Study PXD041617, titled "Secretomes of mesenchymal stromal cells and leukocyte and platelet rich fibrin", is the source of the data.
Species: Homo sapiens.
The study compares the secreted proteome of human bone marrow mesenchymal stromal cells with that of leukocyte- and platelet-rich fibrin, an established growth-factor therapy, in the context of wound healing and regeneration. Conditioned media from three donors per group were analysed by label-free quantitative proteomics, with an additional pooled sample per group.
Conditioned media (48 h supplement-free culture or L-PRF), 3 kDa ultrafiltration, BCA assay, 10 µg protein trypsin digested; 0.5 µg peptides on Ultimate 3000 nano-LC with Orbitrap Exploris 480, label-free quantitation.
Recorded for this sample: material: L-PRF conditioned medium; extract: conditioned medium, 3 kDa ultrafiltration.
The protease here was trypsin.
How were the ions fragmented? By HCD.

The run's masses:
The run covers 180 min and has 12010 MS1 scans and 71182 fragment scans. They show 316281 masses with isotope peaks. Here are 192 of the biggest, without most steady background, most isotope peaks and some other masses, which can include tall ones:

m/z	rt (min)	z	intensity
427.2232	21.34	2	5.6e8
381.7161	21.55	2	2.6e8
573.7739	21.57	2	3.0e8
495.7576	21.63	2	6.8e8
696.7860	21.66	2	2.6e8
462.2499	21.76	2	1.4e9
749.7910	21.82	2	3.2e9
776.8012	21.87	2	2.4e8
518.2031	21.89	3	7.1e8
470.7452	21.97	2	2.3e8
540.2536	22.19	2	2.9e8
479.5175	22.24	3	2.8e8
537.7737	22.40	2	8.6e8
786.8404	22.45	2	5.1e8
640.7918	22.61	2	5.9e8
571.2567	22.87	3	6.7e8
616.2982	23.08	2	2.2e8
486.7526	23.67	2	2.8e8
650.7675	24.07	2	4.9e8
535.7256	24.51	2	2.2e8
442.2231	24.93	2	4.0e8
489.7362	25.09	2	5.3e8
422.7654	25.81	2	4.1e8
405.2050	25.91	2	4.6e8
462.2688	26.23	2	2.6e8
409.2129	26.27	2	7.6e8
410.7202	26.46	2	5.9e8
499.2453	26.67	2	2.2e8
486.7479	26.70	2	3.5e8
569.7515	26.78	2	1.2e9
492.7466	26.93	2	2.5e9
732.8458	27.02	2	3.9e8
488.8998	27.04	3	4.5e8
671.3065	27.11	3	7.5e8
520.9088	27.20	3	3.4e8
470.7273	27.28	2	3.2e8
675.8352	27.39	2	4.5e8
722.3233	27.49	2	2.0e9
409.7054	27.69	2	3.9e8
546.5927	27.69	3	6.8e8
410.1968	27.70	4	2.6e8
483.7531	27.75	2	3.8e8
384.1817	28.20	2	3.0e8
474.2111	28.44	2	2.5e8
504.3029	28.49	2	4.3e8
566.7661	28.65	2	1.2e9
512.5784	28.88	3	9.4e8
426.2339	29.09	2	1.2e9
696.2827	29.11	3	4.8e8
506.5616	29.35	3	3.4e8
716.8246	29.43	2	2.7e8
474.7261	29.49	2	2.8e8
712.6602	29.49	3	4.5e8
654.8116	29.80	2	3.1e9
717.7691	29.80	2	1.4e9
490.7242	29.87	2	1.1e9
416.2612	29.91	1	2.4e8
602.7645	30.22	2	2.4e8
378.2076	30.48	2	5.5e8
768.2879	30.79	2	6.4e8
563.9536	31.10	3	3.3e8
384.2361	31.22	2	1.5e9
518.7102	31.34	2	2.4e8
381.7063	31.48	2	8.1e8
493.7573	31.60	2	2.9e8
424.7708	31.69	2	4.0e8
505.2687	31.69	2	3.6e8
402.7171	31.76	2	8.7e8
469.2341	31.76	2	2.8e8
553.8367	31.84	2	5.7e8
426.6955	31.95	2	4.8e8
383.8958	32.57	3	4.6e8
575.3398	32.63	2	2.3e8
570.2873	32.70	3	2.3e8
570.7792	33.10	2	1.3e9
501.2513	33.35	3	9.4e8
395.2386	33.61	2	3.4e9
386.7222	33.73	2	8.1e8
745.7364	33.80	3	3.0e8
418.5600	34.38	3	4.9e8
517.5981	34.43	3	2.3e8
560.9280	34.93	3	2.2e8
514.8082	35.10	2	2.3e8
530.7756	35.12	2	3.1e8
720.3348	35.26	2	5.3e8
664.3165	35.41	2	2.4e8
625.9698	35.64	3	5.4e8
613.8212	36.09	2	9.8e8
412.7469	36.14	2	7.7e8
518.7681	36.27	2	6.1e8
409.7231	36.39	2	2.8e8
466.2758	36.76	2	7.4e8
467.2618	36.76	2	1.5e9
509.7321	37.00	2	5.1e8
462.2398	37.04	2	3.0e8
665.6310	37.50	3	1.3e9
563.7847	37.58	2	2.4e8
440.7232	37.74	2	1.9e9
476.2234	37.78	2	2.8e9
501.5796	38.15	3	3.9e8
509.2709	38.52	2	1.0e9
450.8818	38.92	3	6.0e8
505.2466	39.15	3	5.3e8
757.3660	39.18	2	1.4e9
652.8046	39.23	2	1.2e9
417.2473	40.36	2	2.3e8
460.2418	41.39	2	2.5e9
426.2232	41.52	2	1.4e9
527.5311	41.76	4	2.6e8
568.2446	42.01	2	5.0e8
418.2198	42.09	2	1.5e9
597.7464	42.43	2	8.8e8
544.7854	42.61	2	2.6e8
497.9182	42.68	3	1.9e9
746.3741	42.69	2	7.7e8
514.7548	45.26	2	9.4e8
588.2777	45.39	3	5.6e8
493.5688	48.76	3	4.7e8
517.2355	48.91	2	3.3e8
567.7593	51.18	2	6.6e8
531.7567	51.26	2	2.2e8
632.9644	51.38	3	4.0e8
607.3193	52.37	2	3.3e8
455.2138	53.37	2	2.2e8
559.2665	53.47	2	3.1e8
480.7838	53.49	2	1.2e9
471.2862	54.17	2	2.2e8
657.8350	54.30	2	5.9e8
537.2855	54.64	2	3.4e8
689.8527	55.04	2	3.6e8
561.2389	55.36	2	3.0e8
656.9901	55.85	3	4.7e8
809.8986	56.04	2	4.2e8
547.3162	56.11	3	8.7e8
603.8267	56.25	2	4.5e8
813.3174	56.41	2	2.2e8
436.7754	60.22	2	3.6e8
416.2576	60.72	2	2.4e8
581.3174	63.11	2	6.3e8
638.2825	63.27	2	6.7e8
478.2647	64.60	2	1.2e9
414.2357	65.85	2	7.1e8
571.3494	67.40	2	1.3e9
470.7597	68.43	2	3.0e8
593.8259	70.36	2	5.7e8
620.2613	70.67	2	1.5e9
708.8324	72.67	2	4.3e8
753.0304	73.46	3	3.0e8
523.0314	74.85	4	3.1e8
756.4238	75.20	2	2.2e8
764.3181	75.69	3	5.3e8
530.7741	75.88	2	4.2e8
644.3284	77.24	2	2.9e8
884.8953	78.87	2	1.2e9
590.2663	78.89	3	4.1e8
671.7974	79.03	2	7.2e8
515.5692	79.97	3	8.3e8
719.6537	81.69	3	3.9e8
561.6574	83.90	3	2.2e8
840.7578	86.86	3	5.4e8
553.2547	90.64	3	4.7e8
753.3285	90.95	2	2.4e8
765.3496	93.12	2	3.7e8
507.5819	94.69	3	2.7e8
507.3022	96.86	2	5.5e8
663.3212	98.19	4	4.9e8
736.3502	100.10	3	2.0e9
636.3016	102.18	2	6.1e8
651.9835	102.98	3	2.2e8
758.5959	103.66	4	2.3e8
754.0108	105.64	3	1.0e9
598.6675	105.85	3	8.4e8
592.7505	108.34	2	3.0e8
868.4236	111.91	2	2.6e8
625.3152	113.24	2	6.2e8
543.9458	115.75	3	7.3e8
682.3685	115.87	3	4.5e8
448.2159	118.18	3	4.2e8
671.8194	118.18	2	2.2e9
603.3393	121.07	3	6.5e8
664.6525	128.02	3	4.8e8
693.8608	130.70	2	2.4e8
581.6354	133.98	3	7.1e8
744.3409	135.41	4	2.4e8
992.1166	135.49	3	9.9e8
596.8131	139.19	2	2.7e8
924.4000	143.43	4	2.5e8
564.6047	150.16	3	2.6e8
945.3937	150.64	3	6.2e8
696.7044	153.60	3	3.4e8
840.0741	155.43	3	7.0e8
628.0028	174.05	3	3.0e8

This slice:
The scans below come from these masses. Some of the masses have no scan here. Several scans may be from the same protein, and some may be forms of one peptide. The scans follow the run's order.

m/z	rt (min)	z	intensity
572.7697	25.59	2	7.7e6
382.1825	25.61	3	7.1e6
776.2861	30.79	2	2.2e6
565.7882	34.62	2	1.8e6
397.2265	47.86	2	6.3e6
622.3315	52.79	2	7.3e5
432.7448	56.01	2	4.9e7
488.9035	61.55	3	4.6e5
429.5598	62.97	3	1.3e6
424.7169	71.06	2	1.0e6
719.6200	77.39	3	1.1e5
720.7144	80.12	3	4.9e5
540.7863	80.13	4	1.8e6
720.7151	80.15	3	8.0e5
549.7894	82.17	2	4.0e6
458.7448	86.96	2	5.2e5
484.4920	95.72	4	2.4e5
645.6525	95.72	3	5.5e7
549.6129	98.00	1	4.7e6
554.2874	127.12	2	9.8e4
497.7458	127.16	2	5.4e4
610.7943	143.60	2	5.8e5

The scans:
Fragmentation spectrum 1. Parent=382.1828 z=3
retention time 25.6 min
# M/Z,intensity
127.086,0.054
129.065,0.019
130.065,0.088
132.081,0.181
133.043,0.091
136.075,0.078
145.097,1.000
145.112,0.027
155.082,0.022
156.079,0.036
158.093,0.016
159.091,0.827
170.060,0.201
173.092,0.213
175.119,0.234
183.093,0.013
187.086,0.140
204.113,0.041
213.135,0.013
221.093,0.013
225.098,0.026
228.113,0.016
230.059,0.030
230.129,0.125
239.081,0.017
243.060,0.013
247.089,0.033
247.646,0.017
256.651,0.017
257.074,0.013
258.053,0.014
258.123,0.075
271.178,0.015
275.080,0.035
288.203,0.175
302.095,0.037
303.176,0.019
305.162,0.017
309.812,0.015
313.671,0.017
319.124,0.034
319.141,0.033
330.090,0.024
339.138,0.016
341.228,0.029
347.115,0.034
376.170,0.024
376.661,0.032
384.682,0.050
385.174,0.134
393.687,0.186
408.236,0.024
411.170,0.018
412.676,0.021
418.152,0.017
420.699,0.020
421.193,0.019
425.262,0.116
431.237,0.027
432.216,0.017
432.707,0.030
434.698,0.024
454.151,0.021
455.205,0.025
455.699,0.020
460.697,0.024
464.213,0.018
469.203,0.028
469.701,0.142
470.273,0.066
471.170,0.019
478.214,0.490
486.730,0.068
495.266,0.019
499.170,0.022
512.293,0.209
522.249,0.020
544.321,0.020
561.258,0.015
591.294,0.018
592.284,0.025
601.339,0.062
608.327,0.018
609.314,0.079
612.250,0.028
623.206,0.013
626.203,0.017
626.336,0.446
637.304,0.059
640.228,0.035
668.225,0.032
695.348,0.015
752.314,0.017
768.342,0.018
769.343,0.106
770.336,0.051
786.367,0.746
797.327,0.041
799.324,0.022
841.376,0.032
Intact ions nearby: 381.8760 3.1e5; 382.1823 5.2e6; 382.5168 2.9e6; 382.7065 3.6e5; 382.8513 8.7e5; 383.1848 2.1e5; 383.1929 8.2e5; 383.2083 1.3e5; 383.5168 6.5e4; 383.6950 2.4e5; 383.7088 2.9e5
Matched peaks: y1 at 175.12, y2 at 288.20, y3 at 425.26, y3²⁺ at 213.14, y4 at 512.29, y4²⁺ at 256.65, y5 at 626.34, y5²⁺ at 313.67, y6 at 786.37, y6²⁺ at 393.69, y7²⁺ at 486.73, y8²⁺ at 522.25, b2 at 173.09, y1-NH3 at 158.09, y2-NH3 at 271.18, y3-NH3 at 408.24, y4-NH3 at 495.27, y4-H2O²⁺ at 247.65, y5-H2O at 608.33, y5-NH3 at 609.31, y5-NH3²⁺ at 305.16, y6-NH3 at 769.34, y6-H2O²⁺ at 384.68, y6-NH3²⁺ at 385.17, y7-NH3²⁺ at 478.21, b2-H2O at 155.08, a2 at 145.10, internal-SH at 225.10, internal-AW-CO at 230.13, internal-AW at 258.12, internal-C[+57.0215]N at 275.08, internal-WC[+57.0215]-CO at 319.12, internal-WC[+57.0215] at 347.12, internal-AWC[+57.0215] at 418.15, internal-C[+57.0215]NSH at 499.17, imm(C(cam)) at 133.04, imm(W) at 159.09
Match: TAWC[+57.0215]NSHLR 99%

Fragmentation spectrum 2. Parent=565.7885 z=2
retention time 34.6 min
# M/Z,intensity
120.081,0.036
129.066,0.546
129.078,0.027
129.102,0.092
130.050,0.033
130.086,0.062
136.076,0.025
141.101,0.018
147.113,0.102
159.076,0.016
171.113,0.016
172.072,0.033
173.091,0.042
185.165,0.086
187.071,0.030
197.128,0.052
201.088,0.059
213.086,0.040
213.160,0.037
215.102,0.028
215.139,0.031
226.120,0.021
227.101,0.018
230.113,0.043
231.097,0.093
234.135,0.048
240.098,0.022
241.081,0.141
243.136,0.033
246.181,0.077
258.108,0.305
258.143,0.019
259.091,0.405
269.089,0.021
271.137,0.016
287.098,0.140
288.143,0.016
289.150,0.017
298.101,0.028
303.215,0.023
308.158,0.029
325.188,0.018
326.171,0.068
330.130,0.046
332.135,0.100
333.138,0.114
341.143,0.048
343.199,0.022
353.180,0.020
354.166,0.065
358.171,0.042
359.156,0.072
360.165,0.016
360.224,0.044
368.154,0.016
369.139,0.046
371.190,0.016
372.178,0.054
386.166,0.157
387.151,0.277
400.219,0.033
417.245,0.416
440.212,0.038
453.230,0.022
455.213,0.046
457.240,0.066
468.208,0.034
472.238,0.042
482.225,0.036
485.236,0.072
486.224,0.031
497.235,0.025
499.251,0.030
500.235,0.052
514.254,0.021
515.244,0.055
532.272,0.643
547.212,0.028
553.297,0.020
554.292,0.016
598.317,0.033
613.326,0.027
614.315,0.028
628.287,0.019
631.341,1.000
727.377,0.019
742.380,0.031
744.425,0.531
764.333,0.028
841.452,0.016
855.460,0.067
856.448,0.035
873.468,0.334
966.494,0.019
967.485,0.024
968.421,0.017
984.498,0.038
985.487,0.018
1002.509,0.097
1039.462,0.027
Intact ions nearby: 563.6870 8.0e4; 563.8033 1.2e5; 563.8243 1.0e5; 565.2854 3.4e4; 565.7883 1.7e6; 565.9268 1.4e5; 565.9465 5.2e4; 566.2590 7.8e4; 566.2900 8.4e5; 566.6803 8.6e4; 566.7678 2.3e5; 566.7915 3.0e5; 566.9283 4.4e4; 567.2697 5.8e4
Matched peaks: y1 at 147.11, y2 at 246.18, y3 at 360.22, y4 at 417.25, y5 at 532.27, y6 at 631.34, y7 at 744.43, y8 at 873.47, y9 at 1002.51, b2 at 129.07, b3 at 258.11, b4 at 387.15, b5 at 500.24, y1-H2O at 129.10, y1-NH3 at 130.09, y3-NH3 at 343.20, y4-NH3 at 400.22, y5-NH3 at 515.24, y6-H2O at 613.33, y6-NH3 at 614.32, y8-H2O at 855.46, y8-NH3 at 856.45, y9-H2O at 984.50, y9-NH3 at 985.49, b3-H2O at 240.10, b4-H2O at 369.14, b5-H2O at 482.23, a3 at 230.11, a4 at 359.16, a5 at 472.24, internal-GN at 172.07, internal-AE-CO at 173.09, internal-IV-CO at 185.17, internal-AE at 201.09, internal-IV at 213.16, internal-VD at 215.10, internal-EI-CO at 215.14, internal-EE-CO at 231.10, internal-EE-H2O at 241.08, internal-EI at 243.14, internal-EE at 259.09, internal-GNV at 271.14, internal-DGN at 287.10, internal-AEE at 330.13, internal-EEI-H2O at 354.17, internal-EEI at 372.18, internal-VDGN at 386.17
Match: GAEEIVDGNVK 99%

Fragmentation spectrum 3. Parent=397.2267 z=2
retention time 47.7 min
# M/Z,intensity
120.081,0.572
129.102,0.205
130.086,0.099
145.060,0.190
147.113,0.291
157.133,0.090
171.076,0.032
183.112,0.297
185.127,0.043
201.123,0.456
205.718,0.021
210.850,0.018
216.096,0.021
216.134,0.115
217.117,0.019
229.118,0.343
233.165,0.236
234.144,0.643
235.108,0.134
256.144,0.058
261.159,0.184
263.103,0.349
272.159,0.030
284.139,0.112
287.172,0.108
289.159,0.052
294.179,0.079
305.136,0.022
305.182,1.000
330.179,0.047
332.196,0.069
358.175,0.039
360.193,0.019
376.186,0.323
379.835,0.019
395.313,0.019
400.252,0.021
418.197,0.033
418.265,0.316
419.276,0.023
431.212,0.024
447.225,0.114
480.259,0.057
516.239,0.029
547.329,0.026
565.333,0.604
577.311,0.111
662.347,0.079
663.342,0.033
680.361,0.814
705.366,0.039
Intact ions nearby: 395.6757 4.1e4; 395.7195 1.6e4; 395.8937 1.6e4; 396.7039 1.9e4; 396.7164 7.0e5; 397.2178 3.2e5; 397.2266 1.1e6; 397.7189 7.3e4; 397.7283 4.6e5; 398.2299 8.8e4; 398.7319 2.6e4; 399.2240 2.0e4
Matched peaks: y1 at 147.11, y2 at 234.14, y3 at 305.18, y4 at 418.27, y5 at 565.33, y6 at 680.36, b2 at 229.12, b3 at 376.19, y1-H2O at 129.10, y1-NH3 at 130.09, y2-H2O at 216.13, y2-NH3 at 217.12, y3-H2O at 287.17, y4-H2O at 400.25, y5-H2O at 547.33, y6-H2O at 662.35, b3-H2O at 358.18, a2 at 201.12, internal-IA-CO at 157.13, internal-IA at 185.13, internal-FI-CO at 233.17, internal-DF-CO at 235.11, internal-FI at 261.16, internal-DF at 263.10, internal-IAS at 272.16, internal-FIA at 332.20, internal-DFIA at 447.23, imm(F) at 120.08
Match: LDFIASK 99%

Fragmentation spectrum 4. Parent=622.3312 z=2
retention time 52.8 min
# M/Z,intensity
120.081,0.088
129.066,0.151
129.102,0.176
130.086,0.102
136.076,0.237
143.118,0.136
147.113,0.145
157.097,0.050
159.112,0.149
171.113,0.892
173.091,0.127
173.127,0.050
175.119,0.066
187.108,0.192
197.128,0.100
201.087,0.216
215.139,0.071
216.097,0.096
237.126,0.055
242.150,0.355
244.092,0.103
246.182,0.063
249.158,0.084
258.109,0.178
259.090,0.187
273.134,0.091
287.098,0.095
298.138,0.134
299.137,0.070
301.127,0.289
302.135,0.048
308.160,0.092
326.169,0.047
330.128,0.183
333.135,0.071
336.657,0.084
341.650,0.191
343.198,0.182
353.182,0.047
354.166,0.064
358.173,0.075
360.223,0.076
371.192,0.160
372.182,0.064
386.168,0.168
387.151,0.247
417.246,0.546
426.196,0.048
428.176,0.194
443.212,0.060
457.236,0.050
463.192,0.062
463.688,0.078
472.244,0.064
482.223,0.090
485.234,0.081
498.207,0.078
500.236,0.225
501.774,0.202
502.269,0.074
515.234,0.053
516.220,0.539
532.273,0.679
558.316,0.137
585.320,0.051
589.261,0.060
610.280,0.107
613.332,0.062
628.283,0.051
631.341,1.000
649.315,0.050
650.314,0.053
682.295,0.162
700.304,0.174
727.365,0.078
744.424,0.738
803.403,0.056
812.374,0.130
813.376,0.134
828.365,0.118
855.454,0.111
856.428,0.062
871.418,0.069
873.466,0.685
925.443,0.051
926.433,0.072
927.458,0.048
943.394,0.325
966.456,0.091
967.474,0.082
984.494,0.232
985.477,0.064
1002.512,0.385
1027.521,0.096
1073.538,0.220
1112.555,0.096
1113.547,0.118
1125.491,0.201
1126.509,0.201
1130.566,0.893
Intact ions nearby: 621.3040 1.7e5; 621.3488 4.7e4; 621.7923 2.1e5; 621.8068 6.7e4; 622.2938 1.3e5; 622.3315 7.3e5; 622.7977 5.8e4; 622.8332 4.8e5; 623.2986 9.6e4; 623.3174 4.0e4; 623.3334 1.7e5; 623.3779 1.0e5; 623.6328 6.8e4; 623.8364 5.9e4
Against scan 2, this peptide measures about 113.09 Da heavier. The peaks in common include that scan's y2, y3, y4, y5, y6, y7, y8 and y9. Moved by the same mass: that scan's b2 to 242.15 (b3 here), b3 to 371.19 (b4 here), b4 to 500.24 (b5 here).
Matched peaks: y1 at 147.11, y2 at 246.18, y3 at 360.22, y4 at 417.25, y5 at 532.27, y6 at 631.34, y7 at 744.42, y8 at 873.47, y9 at 1002.51, y10 at 1073.54, y11 at 1130.57, b2 at 171.11, b3 at 242.15, b4 at 371.19, b5 at 500.24, y1-H2O at 129.10, y1-NH3 at 130.09, y3-NH3 at 343.20, y8-H2O at 855.45, y9-H2O at 984.49, y9-NH3 at 985.48, y11-H2O at 1112.56, y11-NH3 at 1113.55, b4-H2O at 353.18, b5-H2O at 482.22, a2 at 143.12, internal-GA at 129.07, internal-AE-CO at 173.09, internal-AE at 201.09, internal-GAE at 258.11, internal-EE at 259.09, internal-DGN at 287.10, internal-AEE at 330.13, internal-VDGN at 386.17, internal-GAEE at 387.15, internal-AEEI at 443.21
Match: IGAEEIVDGNVK 99%

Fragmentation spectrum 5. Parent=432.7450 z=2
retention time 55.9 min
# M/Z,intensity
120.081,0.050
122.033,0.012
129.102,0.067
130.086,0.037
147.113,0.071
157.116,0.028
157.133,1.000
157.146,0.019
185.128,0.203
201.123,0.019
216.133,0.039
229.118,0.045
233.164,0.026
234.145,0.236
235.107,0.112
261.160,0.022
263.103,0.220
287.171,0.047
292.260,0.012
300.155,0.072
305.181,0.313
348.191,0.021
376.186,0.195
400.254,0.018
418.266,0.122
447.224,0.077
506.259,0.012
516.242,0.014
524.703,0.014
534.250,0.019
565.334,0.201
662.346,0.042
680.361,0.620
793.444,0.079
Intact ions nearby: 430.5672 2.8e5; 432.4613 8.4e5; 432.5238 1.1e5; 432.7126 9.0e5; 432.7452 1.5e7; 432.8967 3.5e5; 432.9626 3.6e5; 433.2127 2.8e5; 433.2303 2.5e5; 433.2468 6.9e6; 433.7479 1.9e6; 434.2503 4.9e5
Compared with scan 3, the neutral mass is about 71.04 Da heavier. The peaks in common include scan 3's y1, y2, y3, y4, y5 and y6. Moved by the same mass: scan 3's b2 to 300.16 (b3 here), b3 to 447.22 (b4 here).
Matched peaks: y1 at 147.11, y2 at 234.15, y3 at 305.18, y4 at 418.27, y5 at 565.33, y6 at 680.36, y7 at 793.44, b2 at 185.13, b3 at 300.16, b4 at 447.22, y1-H2O at 129.10, y1-NH3 at 130.09, y2-H2O at 216.13, y3-H2O at 287.17, y4-H2O at 400.25, y4-NH3²⁺ at 201.12, y6-H2O at 662.35, a2 at 157.13, internal-LD at 229.12, internal-FI-CO at 233.16, internal-DF-CO at 235.11, internal-FI at 261.16, internal-DF at 263.10, internal-LDF at 376.19, imm(F) at 120.08
Match: ALDFIASK 99%

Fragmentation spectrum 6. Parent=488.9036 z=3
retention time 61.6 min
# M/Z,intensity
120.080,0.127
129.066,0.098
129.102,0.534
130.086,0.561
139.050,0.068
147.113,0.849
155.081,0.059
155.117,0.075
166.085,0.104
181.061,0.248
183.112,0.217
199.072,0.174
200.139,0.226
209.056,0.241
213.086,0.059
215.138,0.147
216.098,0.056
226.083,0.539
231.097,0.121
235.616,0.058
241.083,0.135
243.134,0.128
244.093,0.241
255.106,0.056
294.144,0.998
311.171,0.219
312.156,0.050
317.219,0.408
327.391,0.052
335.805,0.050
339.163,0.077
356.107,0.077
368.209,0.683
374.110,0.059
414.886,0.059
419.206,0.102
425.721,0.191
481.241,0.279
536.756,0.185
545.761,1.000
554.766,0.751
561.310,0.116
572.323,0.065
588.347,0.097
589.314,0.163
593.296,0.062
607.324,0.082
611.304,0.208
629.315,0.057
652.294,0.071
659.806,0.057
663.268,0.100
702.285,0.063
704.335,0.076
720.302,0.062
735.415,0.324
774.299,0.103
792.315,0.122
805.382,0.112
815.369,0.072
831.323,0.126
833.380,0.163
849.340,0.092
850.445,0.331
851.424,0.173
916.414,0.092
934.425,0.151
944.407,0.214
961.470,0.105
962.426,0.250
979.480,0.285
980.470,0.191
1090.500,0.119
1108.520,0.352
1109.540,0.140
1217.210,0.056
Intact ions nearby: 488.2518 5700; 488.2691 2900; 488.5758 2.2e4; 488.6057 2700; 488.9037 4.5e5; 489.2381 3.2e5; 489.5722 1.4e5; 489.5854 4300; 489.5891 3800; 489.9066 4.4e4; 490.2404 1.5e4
Matched peaks: y1 at 147.11, y3 at 317.22, y5 at 588.35, y6 at 735.42, y6²⁺ at 368.21, y7 at 850.45, y7²⁺ at 425.72, y8 at 979.48, y9 at 1108.52, y9²⁺ at 554.77, y10²⁺ at 611.30, b2 at 244.09, b11²⁺ at 659.81, y1-H2O at 129.10, y1-NH3 at 130.09, y8-H2O at 961.47, y8-H2O²⁺ at 481.24, y9-H2O at 1090.50, y9-H2O²⁺ at 545.76, b2-H2O at 226.08, b3-H2O at 339.16, a2 at 216.10, internal-IE-CO at 215.14, internal-IE at 243.13, internal-DFR at 419.21, imm(F) at 120.08
Match: ENIEEDFRDGLK 99%

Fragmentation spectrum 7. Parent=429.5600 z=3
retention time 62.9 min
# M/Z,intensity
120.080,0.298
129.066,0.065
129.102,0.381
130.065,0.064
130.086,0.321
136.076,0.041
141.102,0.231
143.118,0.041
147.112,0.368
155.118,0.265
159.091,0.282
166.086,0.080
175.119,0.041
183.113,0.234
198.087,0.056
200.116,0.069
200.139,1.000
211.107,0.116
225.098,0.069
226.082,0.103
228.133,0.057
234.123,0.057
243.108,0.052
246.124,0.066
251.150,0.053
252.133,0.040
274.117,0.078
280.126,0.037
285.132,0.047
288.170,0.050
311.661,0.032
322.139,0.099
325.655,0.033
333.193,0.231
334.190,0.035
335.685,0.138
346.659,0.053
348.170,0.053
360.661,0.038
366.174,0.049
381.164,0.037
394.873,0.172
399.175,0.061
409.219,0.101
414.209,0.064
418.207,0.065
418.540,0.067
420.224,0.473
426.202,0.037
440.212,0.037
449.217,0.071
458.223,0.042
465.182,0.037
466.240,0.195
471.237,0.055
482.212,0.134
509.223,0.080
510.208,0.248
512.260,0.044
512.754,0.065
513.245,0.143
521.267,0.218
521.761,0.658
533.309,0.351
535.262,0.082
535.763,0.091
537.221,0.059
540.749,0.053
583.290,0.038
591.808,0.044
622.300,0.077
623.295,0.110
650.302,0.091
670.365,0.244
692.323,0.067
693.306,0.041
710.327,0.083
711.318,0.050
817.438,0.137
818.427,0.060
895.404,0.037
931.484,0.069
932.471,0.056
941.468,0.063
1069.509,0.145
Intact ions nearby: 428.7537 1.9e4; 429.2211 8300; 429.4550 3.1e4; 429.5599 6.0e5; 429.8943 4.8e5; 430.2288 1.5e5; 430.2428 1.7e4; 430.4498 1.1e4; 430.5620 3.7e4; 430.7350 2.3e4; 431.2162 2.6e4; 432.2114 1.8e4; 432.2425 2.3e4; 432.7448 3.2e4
Matched peaks: y1 at 147.11, y2 at 333.19, y3 at 420.22, y4 at 533.31, y5 at 670.37, y5²⁺ at 335.69, y6 at 817.44, y6²⁺ at 409.22, y7 at 931.48, y7²⁺ at 466.24, b2 at 228.13, y1-H2O at 129.10, y1-NH3 at 130.09, y8-H2O²⁺ at 521.27, y8-NH3²⁺ at 521.76, b2-NH3 at 211.11, a2 at 200.14, internal-QN at 243.11, internal-SW-CO at 246.12, internal-HI at 251.15, internal-SW at 274.12, internal-FH at 285.13, internal-NFH at 399.18, internal-NFHI at 512.26, imm(F) at 120.08, imm(W) at 159.09
Match: NIQNFHISWK 99%

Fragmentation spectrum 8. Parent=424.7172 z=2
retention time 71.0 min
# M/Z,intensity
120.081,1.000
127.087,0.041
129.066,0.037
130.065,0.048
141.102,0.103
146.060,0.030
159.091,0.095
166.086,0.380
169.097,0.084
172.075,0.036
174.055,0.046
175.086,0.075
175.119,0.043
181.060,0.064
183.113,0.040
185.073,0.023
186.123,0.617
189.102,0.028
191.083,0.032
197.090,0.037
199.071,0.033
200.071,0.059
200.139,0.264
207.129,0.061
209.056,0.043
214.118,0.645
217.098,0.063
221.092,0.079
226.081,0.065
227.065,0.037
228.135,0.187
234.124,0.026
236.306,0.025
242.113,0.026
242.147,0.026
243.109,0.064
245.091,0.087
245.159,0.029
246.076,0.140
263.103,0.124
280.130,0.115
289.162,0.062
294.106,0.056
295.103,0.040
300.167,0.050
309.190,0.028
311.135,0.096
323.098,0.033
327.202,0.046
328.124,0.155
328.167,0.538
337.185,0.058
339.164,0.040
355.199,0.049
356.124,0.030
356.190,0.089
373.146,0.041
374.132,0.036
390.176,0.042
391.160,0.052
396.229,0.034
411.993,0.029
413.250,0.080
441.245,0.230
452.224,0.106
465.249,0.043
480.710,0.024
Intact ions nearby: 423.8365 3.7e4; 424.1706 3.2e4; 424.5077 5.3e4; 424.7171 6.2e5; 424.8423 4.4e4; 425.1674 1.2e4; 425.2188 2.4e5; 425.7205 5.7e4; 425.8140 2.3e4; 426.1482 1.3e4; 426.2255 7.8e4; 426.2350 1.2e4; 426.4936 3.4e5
Matched peaks: y1 at 166.09, y2 at 280.13, b2 at 214.12, b4 at 441.25, y2-NH3 at 263.10, y3-H2O at 390.18, y3-NH3 at 391.16, b2-NH3 at 197.09, b3-NH3 at 311.14, a2 at 186.12, a3 at 300.17, a4 at 413.25, internal-NI-CO at 200.14, internal-NI at 228.14, internal-IQ at 242.15, internal-QN at 243.11, internal-VNI at 327.20, internal-NIQ at 356.19, imm(F) at 120.08
Match: NVNIQNF 95%

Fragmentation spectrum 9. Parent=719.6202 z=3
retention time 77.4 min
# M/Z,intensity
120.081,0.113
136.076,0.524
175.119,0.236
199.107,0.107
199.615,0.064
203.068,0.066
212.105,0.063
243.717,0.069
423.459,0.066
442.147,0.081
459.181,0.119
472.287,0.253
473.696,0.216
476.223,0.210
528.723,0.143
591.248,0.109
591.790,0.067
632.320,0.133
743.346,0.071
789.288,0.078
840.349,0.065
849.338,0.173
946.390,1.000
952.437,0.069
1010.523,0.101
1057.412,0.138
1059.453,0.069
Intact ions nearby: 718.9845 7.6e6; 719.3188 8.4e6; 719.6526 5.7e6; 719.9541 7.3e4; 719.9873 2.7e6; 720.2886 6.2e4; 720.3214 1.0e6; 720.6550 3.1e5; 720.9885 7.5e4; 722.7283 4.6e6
Matched peaks: y1 at 175.12, y3 at 476.22, y4 at 591.25, y6 at 849.34, y7 at 946.39, y7²⁺ at 473.70, b2 at 203.07, b4 at 459.18, b7 at 789.29, y8-NH3 at 1057.41, y8-H2O²⁺ at 528.72, imm(Y) at 136.08
Match: DSQQTNDYMQPEEDWDR 99%

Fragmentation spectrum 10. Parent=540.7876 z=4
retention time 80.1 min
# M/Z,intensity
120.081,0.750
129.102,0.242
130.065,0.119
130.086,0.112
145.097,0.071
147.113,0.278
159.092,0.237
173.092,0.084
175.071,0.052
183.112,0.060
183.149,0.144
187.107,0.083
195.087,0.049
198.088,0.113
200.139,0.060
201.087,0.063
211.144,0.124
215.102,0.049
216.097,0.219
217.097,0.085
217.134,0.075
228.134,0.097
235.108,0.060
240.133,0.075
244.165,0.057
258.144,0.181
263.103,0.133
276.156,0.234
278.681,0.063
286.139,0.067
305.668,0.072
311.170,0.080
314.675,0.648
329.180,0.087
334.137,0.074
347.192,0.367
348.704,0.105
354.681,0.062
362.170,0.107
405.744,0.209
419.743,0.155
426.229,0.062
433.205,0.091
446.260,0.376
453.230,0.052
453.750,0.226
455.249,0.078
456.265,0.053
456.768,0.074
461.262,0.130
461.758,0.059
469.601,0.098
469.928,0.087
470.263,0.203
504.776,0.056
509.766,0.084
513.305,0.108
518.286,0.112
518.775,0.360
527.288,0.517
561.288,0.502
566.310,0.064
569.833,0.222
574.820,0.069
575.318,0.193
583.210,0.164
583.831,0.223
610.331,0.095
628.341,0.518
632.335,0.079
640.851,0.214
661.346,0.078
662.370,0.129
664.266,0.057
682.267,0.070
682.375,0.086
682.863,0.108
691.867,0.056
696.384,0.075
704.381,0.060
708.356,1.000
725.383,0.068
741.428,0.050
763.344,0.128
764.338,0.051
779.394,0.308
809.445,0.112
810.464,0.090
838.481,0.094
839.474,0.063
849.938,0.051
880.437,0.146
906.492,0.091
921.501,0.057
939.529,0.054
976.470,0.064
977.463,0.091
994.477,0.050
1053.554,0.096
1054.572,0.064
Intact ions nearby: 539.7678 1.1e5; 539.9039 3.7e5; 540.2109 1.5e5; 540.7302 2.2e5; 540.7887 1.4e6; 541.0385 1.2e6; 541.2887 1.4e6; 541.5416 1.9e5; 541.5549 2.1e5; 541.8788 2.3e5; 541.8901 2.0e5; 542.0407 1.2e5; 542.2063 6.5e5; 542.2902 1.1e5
Matched peaks: y1 at 147.11, y2 at 276.16, y3 at 347.19, y4 at 446.26, y5 at 561.29, y6 at 708.36, y6²⁺ at 354.68, y7 at 779.39, y8 at 880.44, y9 at 994.48, b5 at 628.34, b5²⁺ at 314.68, b7 at 838.48, b7²⁺ at 419.74, b8 at 939.53, b8²⁺ at 470.26, b9²⁺ at 527.29, b10²⁺ at 583.83, b11²⁺ at 640.85, y1-H2O at 129.10, y1-NH3 at 130.09, y2-H2O at 258.14, y3-H2O at 329.18, y9-H2O at 976.47, y9-NH3 at 977.46, b5-H2O at 610.33, b5-H2O²⁺ at 305.67, b8-H2O²⁺ at 461.26, b8-NH3²⁺ at 461.76, b9-H2O²⁺ at 518.29, b9-NH3²⁺ at 518.78, b10-H2O²⁺ at 574.82, b10-NH3²⁺ at 575.32, b11-NH3²⁺ at 632.34, b12-H2O²⁺ at 682.38, b12-NH3²⁺ at 682.86, internal-TA-CO at 145.10, internal-TA at 173.09, internal-PL-CO at 183.15, internal-DV-CO at 187.11, internal-TN-H2O at 198.09, internal-NL-CO at 200.14, internal-AE at 201.09, internal-PL at 211.14, internal-DV at 215.10, internal-TN at 216.10, internal-NL at 228.13, internal-FD-CO at 235.11, internal-FD at 263.10, internal-DVA at 286.14, internal-AFD at 334.14, internal-FDV at 362.17, internal-AFDV at 433.21, imm(F) at 120.08
Match: LRKDDPLTNLNTAFDVAEK 99%

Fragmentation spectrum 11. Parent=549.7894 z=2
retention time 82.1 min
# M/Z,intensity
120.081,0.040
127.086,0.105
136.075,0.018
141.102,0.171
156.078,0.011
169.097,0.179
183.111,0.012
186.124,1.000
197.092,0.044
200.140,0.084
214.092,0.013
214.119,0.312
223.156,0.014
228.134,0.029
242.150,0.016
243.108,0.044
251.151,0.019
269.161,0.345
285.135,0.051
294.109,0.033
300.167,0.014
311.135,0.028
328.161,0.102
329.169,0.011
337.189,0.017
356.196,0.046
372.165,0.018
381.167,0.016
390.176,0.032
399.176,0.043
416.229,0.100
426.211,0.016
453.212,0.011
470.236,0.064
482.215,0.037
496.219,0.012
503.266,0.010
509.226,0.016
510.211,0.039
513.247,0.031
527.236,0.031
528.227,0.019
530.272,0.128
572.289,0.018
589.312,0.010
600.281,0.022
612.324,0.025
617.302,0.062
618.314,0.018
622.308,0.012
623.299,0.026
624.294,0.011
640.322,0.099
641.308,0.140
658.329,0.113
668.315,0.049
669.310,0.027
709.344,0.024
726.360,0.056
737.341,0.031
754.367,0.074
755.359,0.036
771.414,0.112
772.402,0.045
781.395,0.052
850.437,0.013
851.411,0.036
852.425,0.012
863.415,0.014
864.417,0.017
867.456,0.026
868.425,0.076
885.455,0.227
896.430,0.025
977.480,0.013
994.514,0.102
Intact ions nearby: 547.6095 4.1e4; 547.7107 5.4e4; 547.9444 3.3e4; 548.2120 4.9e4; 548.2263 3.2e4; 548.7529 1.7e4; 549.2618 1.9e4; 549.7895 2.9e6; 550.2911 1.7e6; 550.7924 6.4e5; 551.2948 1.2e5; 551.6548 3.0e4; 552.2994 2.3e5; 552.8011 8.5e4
Compared with scan 8, the neutral mass is about 250.14 Da heavier. Shared peaks include scan 8's b2. Shifted by that mass: that scan's y1 to 416.23 (y3 here), y2 to 530.27 (y4 here).
Matched peaks: y2 at 269.16, y3 at 416.23, y4 at 530.27, y5 at 658.33, y6 at 771.41, y7 at 885.46, b2 at 214.12, b3 at 328.16, y2-H2O at 251.15, y4-NH3 at 513.25, y5-NH3 at 641.31, y7-NH3 at 868.43, b2-NH3 at 197.09, b3-NH3 at 311.14, a2 at 186.12, a3 at 300.17, internal-NI-CO at 200.14, internal-NI at 228.13, internal-IQ at 242.15, internal-QN at 243.11, internal-FH at 285.14, internal-QNF at 390.18, internal-NFH at 399.18, internal-NIQN at 470.24, internal-QNFH at 527.24, imm(F) at 120.08
Match: NVNIQNFHI 99%

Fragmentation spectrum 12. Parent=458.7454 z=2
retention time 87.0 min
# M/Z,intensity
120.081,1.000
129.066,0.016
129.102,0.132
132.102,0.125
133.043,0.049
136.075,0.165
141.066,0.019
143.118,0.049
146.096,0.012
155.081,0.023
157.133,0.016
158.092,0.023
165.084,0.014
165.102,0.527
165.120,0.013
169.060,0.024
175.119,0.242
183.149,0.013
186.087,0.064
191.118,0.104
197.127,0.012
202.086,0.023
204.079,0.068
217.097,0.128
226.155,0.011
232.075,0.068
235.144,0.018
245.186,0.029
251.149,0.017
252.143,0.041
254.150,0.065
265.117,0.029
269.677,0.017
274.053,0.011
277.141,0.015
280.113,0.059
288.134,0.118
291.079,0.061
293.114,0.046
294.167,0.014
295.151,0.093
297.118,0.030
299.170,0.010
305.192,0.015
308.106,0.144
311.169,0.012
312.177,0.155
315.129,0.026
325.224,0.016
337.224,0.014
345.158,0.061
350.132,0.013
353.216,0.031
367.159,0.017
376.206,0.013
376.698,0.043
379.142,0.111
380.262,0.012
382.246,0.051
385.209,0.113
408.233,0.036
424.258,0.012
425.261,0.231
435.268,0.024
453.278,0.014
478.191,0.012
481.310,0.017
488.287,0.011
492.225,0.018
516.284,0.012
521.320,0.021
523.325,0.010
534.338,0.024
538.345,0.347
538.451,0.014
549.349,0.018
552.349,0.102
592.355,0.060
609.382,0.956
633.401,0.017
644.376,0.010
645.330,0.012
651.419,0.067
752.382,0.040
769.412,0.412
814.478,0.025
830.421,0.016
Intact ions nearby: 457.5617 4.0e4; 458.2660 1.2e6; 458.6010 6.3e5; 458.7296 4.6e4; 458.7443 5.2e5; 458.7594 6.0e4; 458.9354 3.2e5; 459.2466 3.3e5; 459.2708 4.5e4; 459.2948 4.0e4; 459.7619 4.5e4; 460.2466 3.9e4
Matched peaks: y1 at 175.12, y2 at 312.18, y3 at 425.26, y4 at 538.35, y4²⁺ at 269.68, y5 at 609.38, y5²⁺ at 305.19, y6 at 769.41, y6²⁺ at 385.21, b2 at 308.11, b3 at 379.14, b4 at 492.23, y1-NH3 at 158.09, y2-H2O at 294.17, y2-NH3 at 295.15, y3-NH3 at 408.23, y4-NH3 at 521.32, y5-NH3 at 592.36, y6-NH3 at 752.38, y6-NH3²⁺ at 376.70, a2 at 280.11, internal-C[+57.0215]A-CO at 204.08, internal-C[+57.0215]A at 232.08, internal-IH at 251.15, internal-C[+57.0215]AL at 345.16, internal-ALIH at 435.27, imm(F) at 120.08, imm(C(cam)) at 133.04
Match: FC[+57.0215]ALIHR 99%

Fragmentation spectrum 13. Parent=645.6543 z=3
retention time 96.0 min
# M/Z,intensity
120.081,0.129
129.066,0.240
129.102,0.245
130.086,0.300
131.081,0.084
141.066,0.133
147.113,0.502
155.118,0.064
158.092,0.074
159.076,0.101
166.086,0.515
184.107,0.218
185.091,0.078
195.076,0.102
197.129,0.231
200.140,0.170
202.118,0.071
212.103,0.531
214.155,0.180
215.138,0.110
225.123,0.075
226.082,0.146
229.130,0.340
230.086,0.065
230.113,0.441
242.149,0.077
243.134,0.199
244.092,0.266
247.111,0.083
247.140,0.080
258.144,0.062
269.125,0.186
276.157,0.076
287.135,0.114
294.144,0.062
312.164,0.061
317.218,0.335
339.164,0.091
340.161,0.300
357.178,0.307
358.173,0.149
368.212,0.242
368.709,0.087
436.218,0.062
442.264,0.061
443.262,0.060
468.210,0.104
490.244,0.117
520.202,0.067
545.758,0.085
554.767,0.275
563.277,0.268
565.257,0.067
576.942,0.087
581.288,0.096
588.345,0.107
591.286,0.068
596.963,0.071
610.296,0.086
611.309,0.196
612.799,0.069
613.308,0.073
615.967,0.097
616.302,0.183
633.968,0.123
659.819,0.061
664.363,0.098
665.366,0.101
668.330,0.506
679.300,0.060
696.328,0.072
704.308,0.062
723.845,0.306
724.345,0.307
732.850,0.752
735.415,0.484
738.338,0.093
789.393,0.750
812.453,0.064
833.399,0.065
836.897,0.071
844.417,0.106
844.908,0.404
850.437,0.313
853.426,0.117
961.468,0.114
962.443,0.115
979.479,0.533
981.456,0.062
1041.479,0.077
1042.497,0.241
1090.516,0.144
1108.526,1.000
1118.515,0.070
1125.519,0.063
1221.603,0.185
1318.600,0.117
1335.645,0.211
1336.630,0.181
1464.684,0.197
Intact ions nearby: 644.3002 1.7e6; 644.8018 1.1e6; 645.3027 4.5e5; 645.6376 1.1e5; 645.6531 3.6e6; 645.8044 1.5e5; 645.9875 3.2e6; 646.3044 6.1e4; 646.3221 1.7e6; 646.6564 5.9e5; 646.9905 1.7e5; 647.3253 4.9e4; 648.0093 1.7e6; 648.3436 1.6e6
Relative to scan 6, this peptide measures about 470.25 Da heavier. The peaks in common include scan 6's y5, y6, y6²⁺, y7, y8, y9, y9²⁺ and y10²⁺.
Matched peaks: y1 at 147.11, y3 at 317.22, y5 at 588.35, y6 at 735.42, y6²⁺ at 368.21, y7 at 850.44, y8 at 979.48, y8²⁺ at 490.24, y9 at 1108.53, y9²⁺ at 554.77, y10 at 1221.60, y10²⁺ at 611.31, y11 at 1335.65, y11²⁺ at 668.33, y12 at 1464.68, y12²⁺ at 732.85, y13²⁺ at 789.39, y14²⁺ at 853.43, b2 at 129.07, b3 at 230.11, b4 at 358.17, y1-H2O at 129.10, y1-NH3 at 130.09, y8-H2O at 961.47, y9-H2O at 1090.52, y9-H2O²⁺ at 545.76, y11-NH3²⁺ at 659.82, y12-H2O²⁺ at 723.85, y12-NH3²⁺ at 724.35, y14-H2O²⁺ at 844.42, y14-NH3²⁺ at 844.91, b3-H2O at 212.10, b4-H2O at 340.16, b7-H2O at 696.33, a3 at 202.12, internal-GT-CO at 131.08, internal-GT-H2O at 141.07, internal-GT at 159.08, internal-QI-CO at 214.16, internal-IE-CO at 215.14, internal-IE-H2O at 225.12, internal-EN-H2O at 226.08, internal-QI at 242.15, internal-IE at 243.13, internal-EN at 244.09, internal-GTQ-H2O at 269.13, internal-GTQ at 287.14, internal-IEN-H2O at 339.16, internal-IEN at 357.18, imm(F) at 120.08
Match: AGTQIENIEEDFRDGLK 99%

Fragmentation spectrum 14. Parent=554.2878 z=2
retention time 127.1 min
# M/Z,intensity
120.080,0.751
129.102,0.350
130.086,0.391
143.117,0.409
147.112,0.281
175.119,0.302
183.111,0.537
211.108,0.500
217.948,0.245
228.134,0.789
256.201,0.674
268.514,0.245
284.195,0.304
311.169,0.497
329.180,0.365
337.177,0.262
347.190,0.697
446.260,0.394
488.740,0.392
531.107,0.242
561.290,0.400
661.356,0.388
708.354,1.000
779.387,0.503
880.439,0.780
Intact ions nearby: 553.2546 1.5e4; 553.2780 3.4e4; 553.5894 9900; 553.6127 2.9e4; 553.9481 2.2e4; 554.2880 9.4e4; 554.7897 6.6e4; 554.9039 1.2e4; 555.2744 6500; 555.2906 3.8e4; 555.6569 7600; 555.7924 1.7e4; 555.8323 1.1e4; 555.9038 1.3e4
Relative to scan 10, the neutral mass is about 1052.56 Da lighter. Shared peaks include scan 10's y1, y3, y4, y5, y6, y7 and y8.
Matched peaks: y1 at 147.11, y3 at 347.19, y4 at 446.26, y5 at 561.29, y6 at 708.35, y7 at 779.39, y8 at 880.44, b2 at 228.13, b3 at 329.18, y1-H2O at 129.10, y1-NH3 at 130.09, y9-H2O²⁺ at 488.74, b2-NH3 at 211.11, b3-H2O at 311.17, imm(F) at 120.08
Match: LNTAFDVAEK 99%

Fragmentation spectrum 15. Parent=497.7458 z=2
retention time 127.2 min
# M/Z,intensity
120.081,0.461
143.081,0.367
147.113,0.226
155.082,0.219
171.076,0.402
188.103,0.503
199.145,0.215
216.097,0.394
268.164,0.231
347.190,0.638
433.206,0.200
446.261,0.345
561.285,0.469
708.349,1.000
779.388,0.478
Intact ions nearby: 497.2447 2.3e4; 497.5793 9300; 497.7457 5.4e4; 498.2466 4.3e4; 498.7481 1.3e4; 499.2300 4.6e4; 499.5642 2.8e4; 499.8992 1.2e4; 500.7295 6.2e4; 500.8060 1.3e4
Against scan 14, this peptide measures about 113.08 Da lighter. Recurring here: that scan's y1, y3, y4, y5, y6 and y7. Moved by the same mass: that scan's b3 to 216.10 (b2 here).
Matched peaks: y1 at 147.11, y3 at 347.19, y4 at 446.26, y5 at 561.29, y6 at 708.35, y7 at 779.39, b2 at 216.10, a2 at 188.10, internal-AFDV at 433.21, imm(F) at 120.08
Match: NTAFDVAEK 99%

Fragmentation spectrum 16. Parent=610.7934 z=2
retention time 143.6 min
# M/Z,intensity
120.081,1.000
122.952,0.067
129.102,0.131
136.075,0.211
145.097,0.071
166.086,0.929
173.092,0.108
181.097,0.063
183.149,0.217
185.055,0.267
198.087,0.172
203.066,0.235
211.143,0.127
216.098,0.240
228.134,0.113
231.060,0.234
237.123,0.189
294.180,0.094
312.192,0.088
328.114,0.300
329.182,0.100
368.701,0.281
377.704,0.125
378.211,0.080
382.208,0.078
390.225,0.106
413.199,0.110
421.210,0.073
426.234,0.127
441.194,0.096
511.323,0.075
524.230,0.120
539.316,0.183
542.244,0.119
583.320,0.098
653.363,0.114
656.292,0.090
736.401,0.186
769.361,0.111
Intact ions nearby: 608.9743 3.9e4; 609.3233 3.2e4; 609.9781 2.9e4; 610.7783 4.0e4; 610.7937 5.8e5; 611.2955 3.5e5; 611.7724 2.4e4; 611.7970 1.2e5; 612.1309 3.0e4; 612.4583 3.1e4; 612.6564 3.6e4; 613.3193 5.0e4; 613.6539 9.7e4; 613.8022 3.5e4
Matched peaks: y1 at 166.09, y2 at 237.12, b2 at 231.06, b3 at 328.11, b4 at 441.19, b5 at 542.24, b6 at 656.29, b7 at 769.36, b5-H2O at 524.23, a2 at 203.07, a4 at 413.20, internal-TA-CO at 145.10, internal-TA at 173.09, internal-PL-CO at 183.15, internal-TN-H2O at 198.09, internal-PL at 211.14, internal-TN at 216.10, internal-NL at 228.13, internal-PLT-H2O at 294.18, internal-PLT at 312.19, internal-LTN at 329.18, internal-PLTN at 426.23, internal-PLTNL at 539.32, internal-PLTNLN at 653.36, imm(F) at 120.08
Match: DDPLTNLNTAF 99%

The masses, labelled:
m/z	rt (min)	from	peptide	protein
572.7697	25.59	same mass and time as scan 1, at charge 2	TAWC[+57.0215]NSHLR	ACTN1 (or a close relative)
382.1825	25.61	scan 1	TAWC[+57.0215]NSHLR	ACTN1 (or a close relative)
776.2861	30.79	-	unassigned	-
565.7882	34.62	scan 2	GAEEIVDGNVK	ACTN1 (or a close relative)
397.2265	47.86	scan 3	LDFIASK	ACTN1 (or a close relative)
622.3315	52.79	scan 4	IGAEEIVDGNVK	ACTN1 (or a close relative)
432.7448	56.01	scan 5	ALDFIASK	ACTN1 (or a close relative)
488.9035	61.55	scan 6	ENIEEDFRDGLK	ACTN1
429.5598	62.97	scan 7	NIQNFHISWK	ACTN1
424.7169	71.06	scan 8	NVNIQNF	ACTN1 (or a close relative)
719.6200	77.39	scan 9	DSQQTNDYMQPEEDWDR	ACTN1
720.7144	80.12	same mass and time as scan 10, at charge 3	LRKDDPLTNLNTAFDVAEK	ACTN1
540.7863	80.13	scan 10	LRKDDPLTNLNTAFDVAEK	ACTN1
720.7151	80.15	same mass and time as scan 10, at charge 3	LRKDDPLTNLNTAFDVAEK	ACTN1
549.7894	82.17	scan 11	NVNIQNFHI	ACTN1
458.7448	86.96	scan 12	FC[+57.0215]ALIHR	ACTN1 (or a close relative)
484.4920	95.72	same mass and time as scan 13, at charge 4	AGTQIENIEEDFRDGLK	ACTN1
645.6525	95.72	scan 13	AGTQIENIEEDFRDGLK	ACTN1
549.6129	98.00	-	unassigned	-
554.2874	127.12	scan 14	LNTAFDVAEK	ACTN1
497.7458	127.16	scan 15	NTAFDVAEK	ACTN1
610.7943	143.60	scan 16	DDPLTNLNTAF	ACTN1

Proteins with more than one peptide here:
- Scans 1, 2, 3, 4, 5, 6, 7, 8, 9, 10, 11, 12, 13, 14, 15 and 16: 16 peptides of Alpha-actinin-1 (ACTN1, P12814). These scans cover residues 5-21, 38-46, 48-64, 96-103, 110-121, 163-174, 179-185 and 196-214 of its 892 residues. 7 of the peptides could also come from a close relative.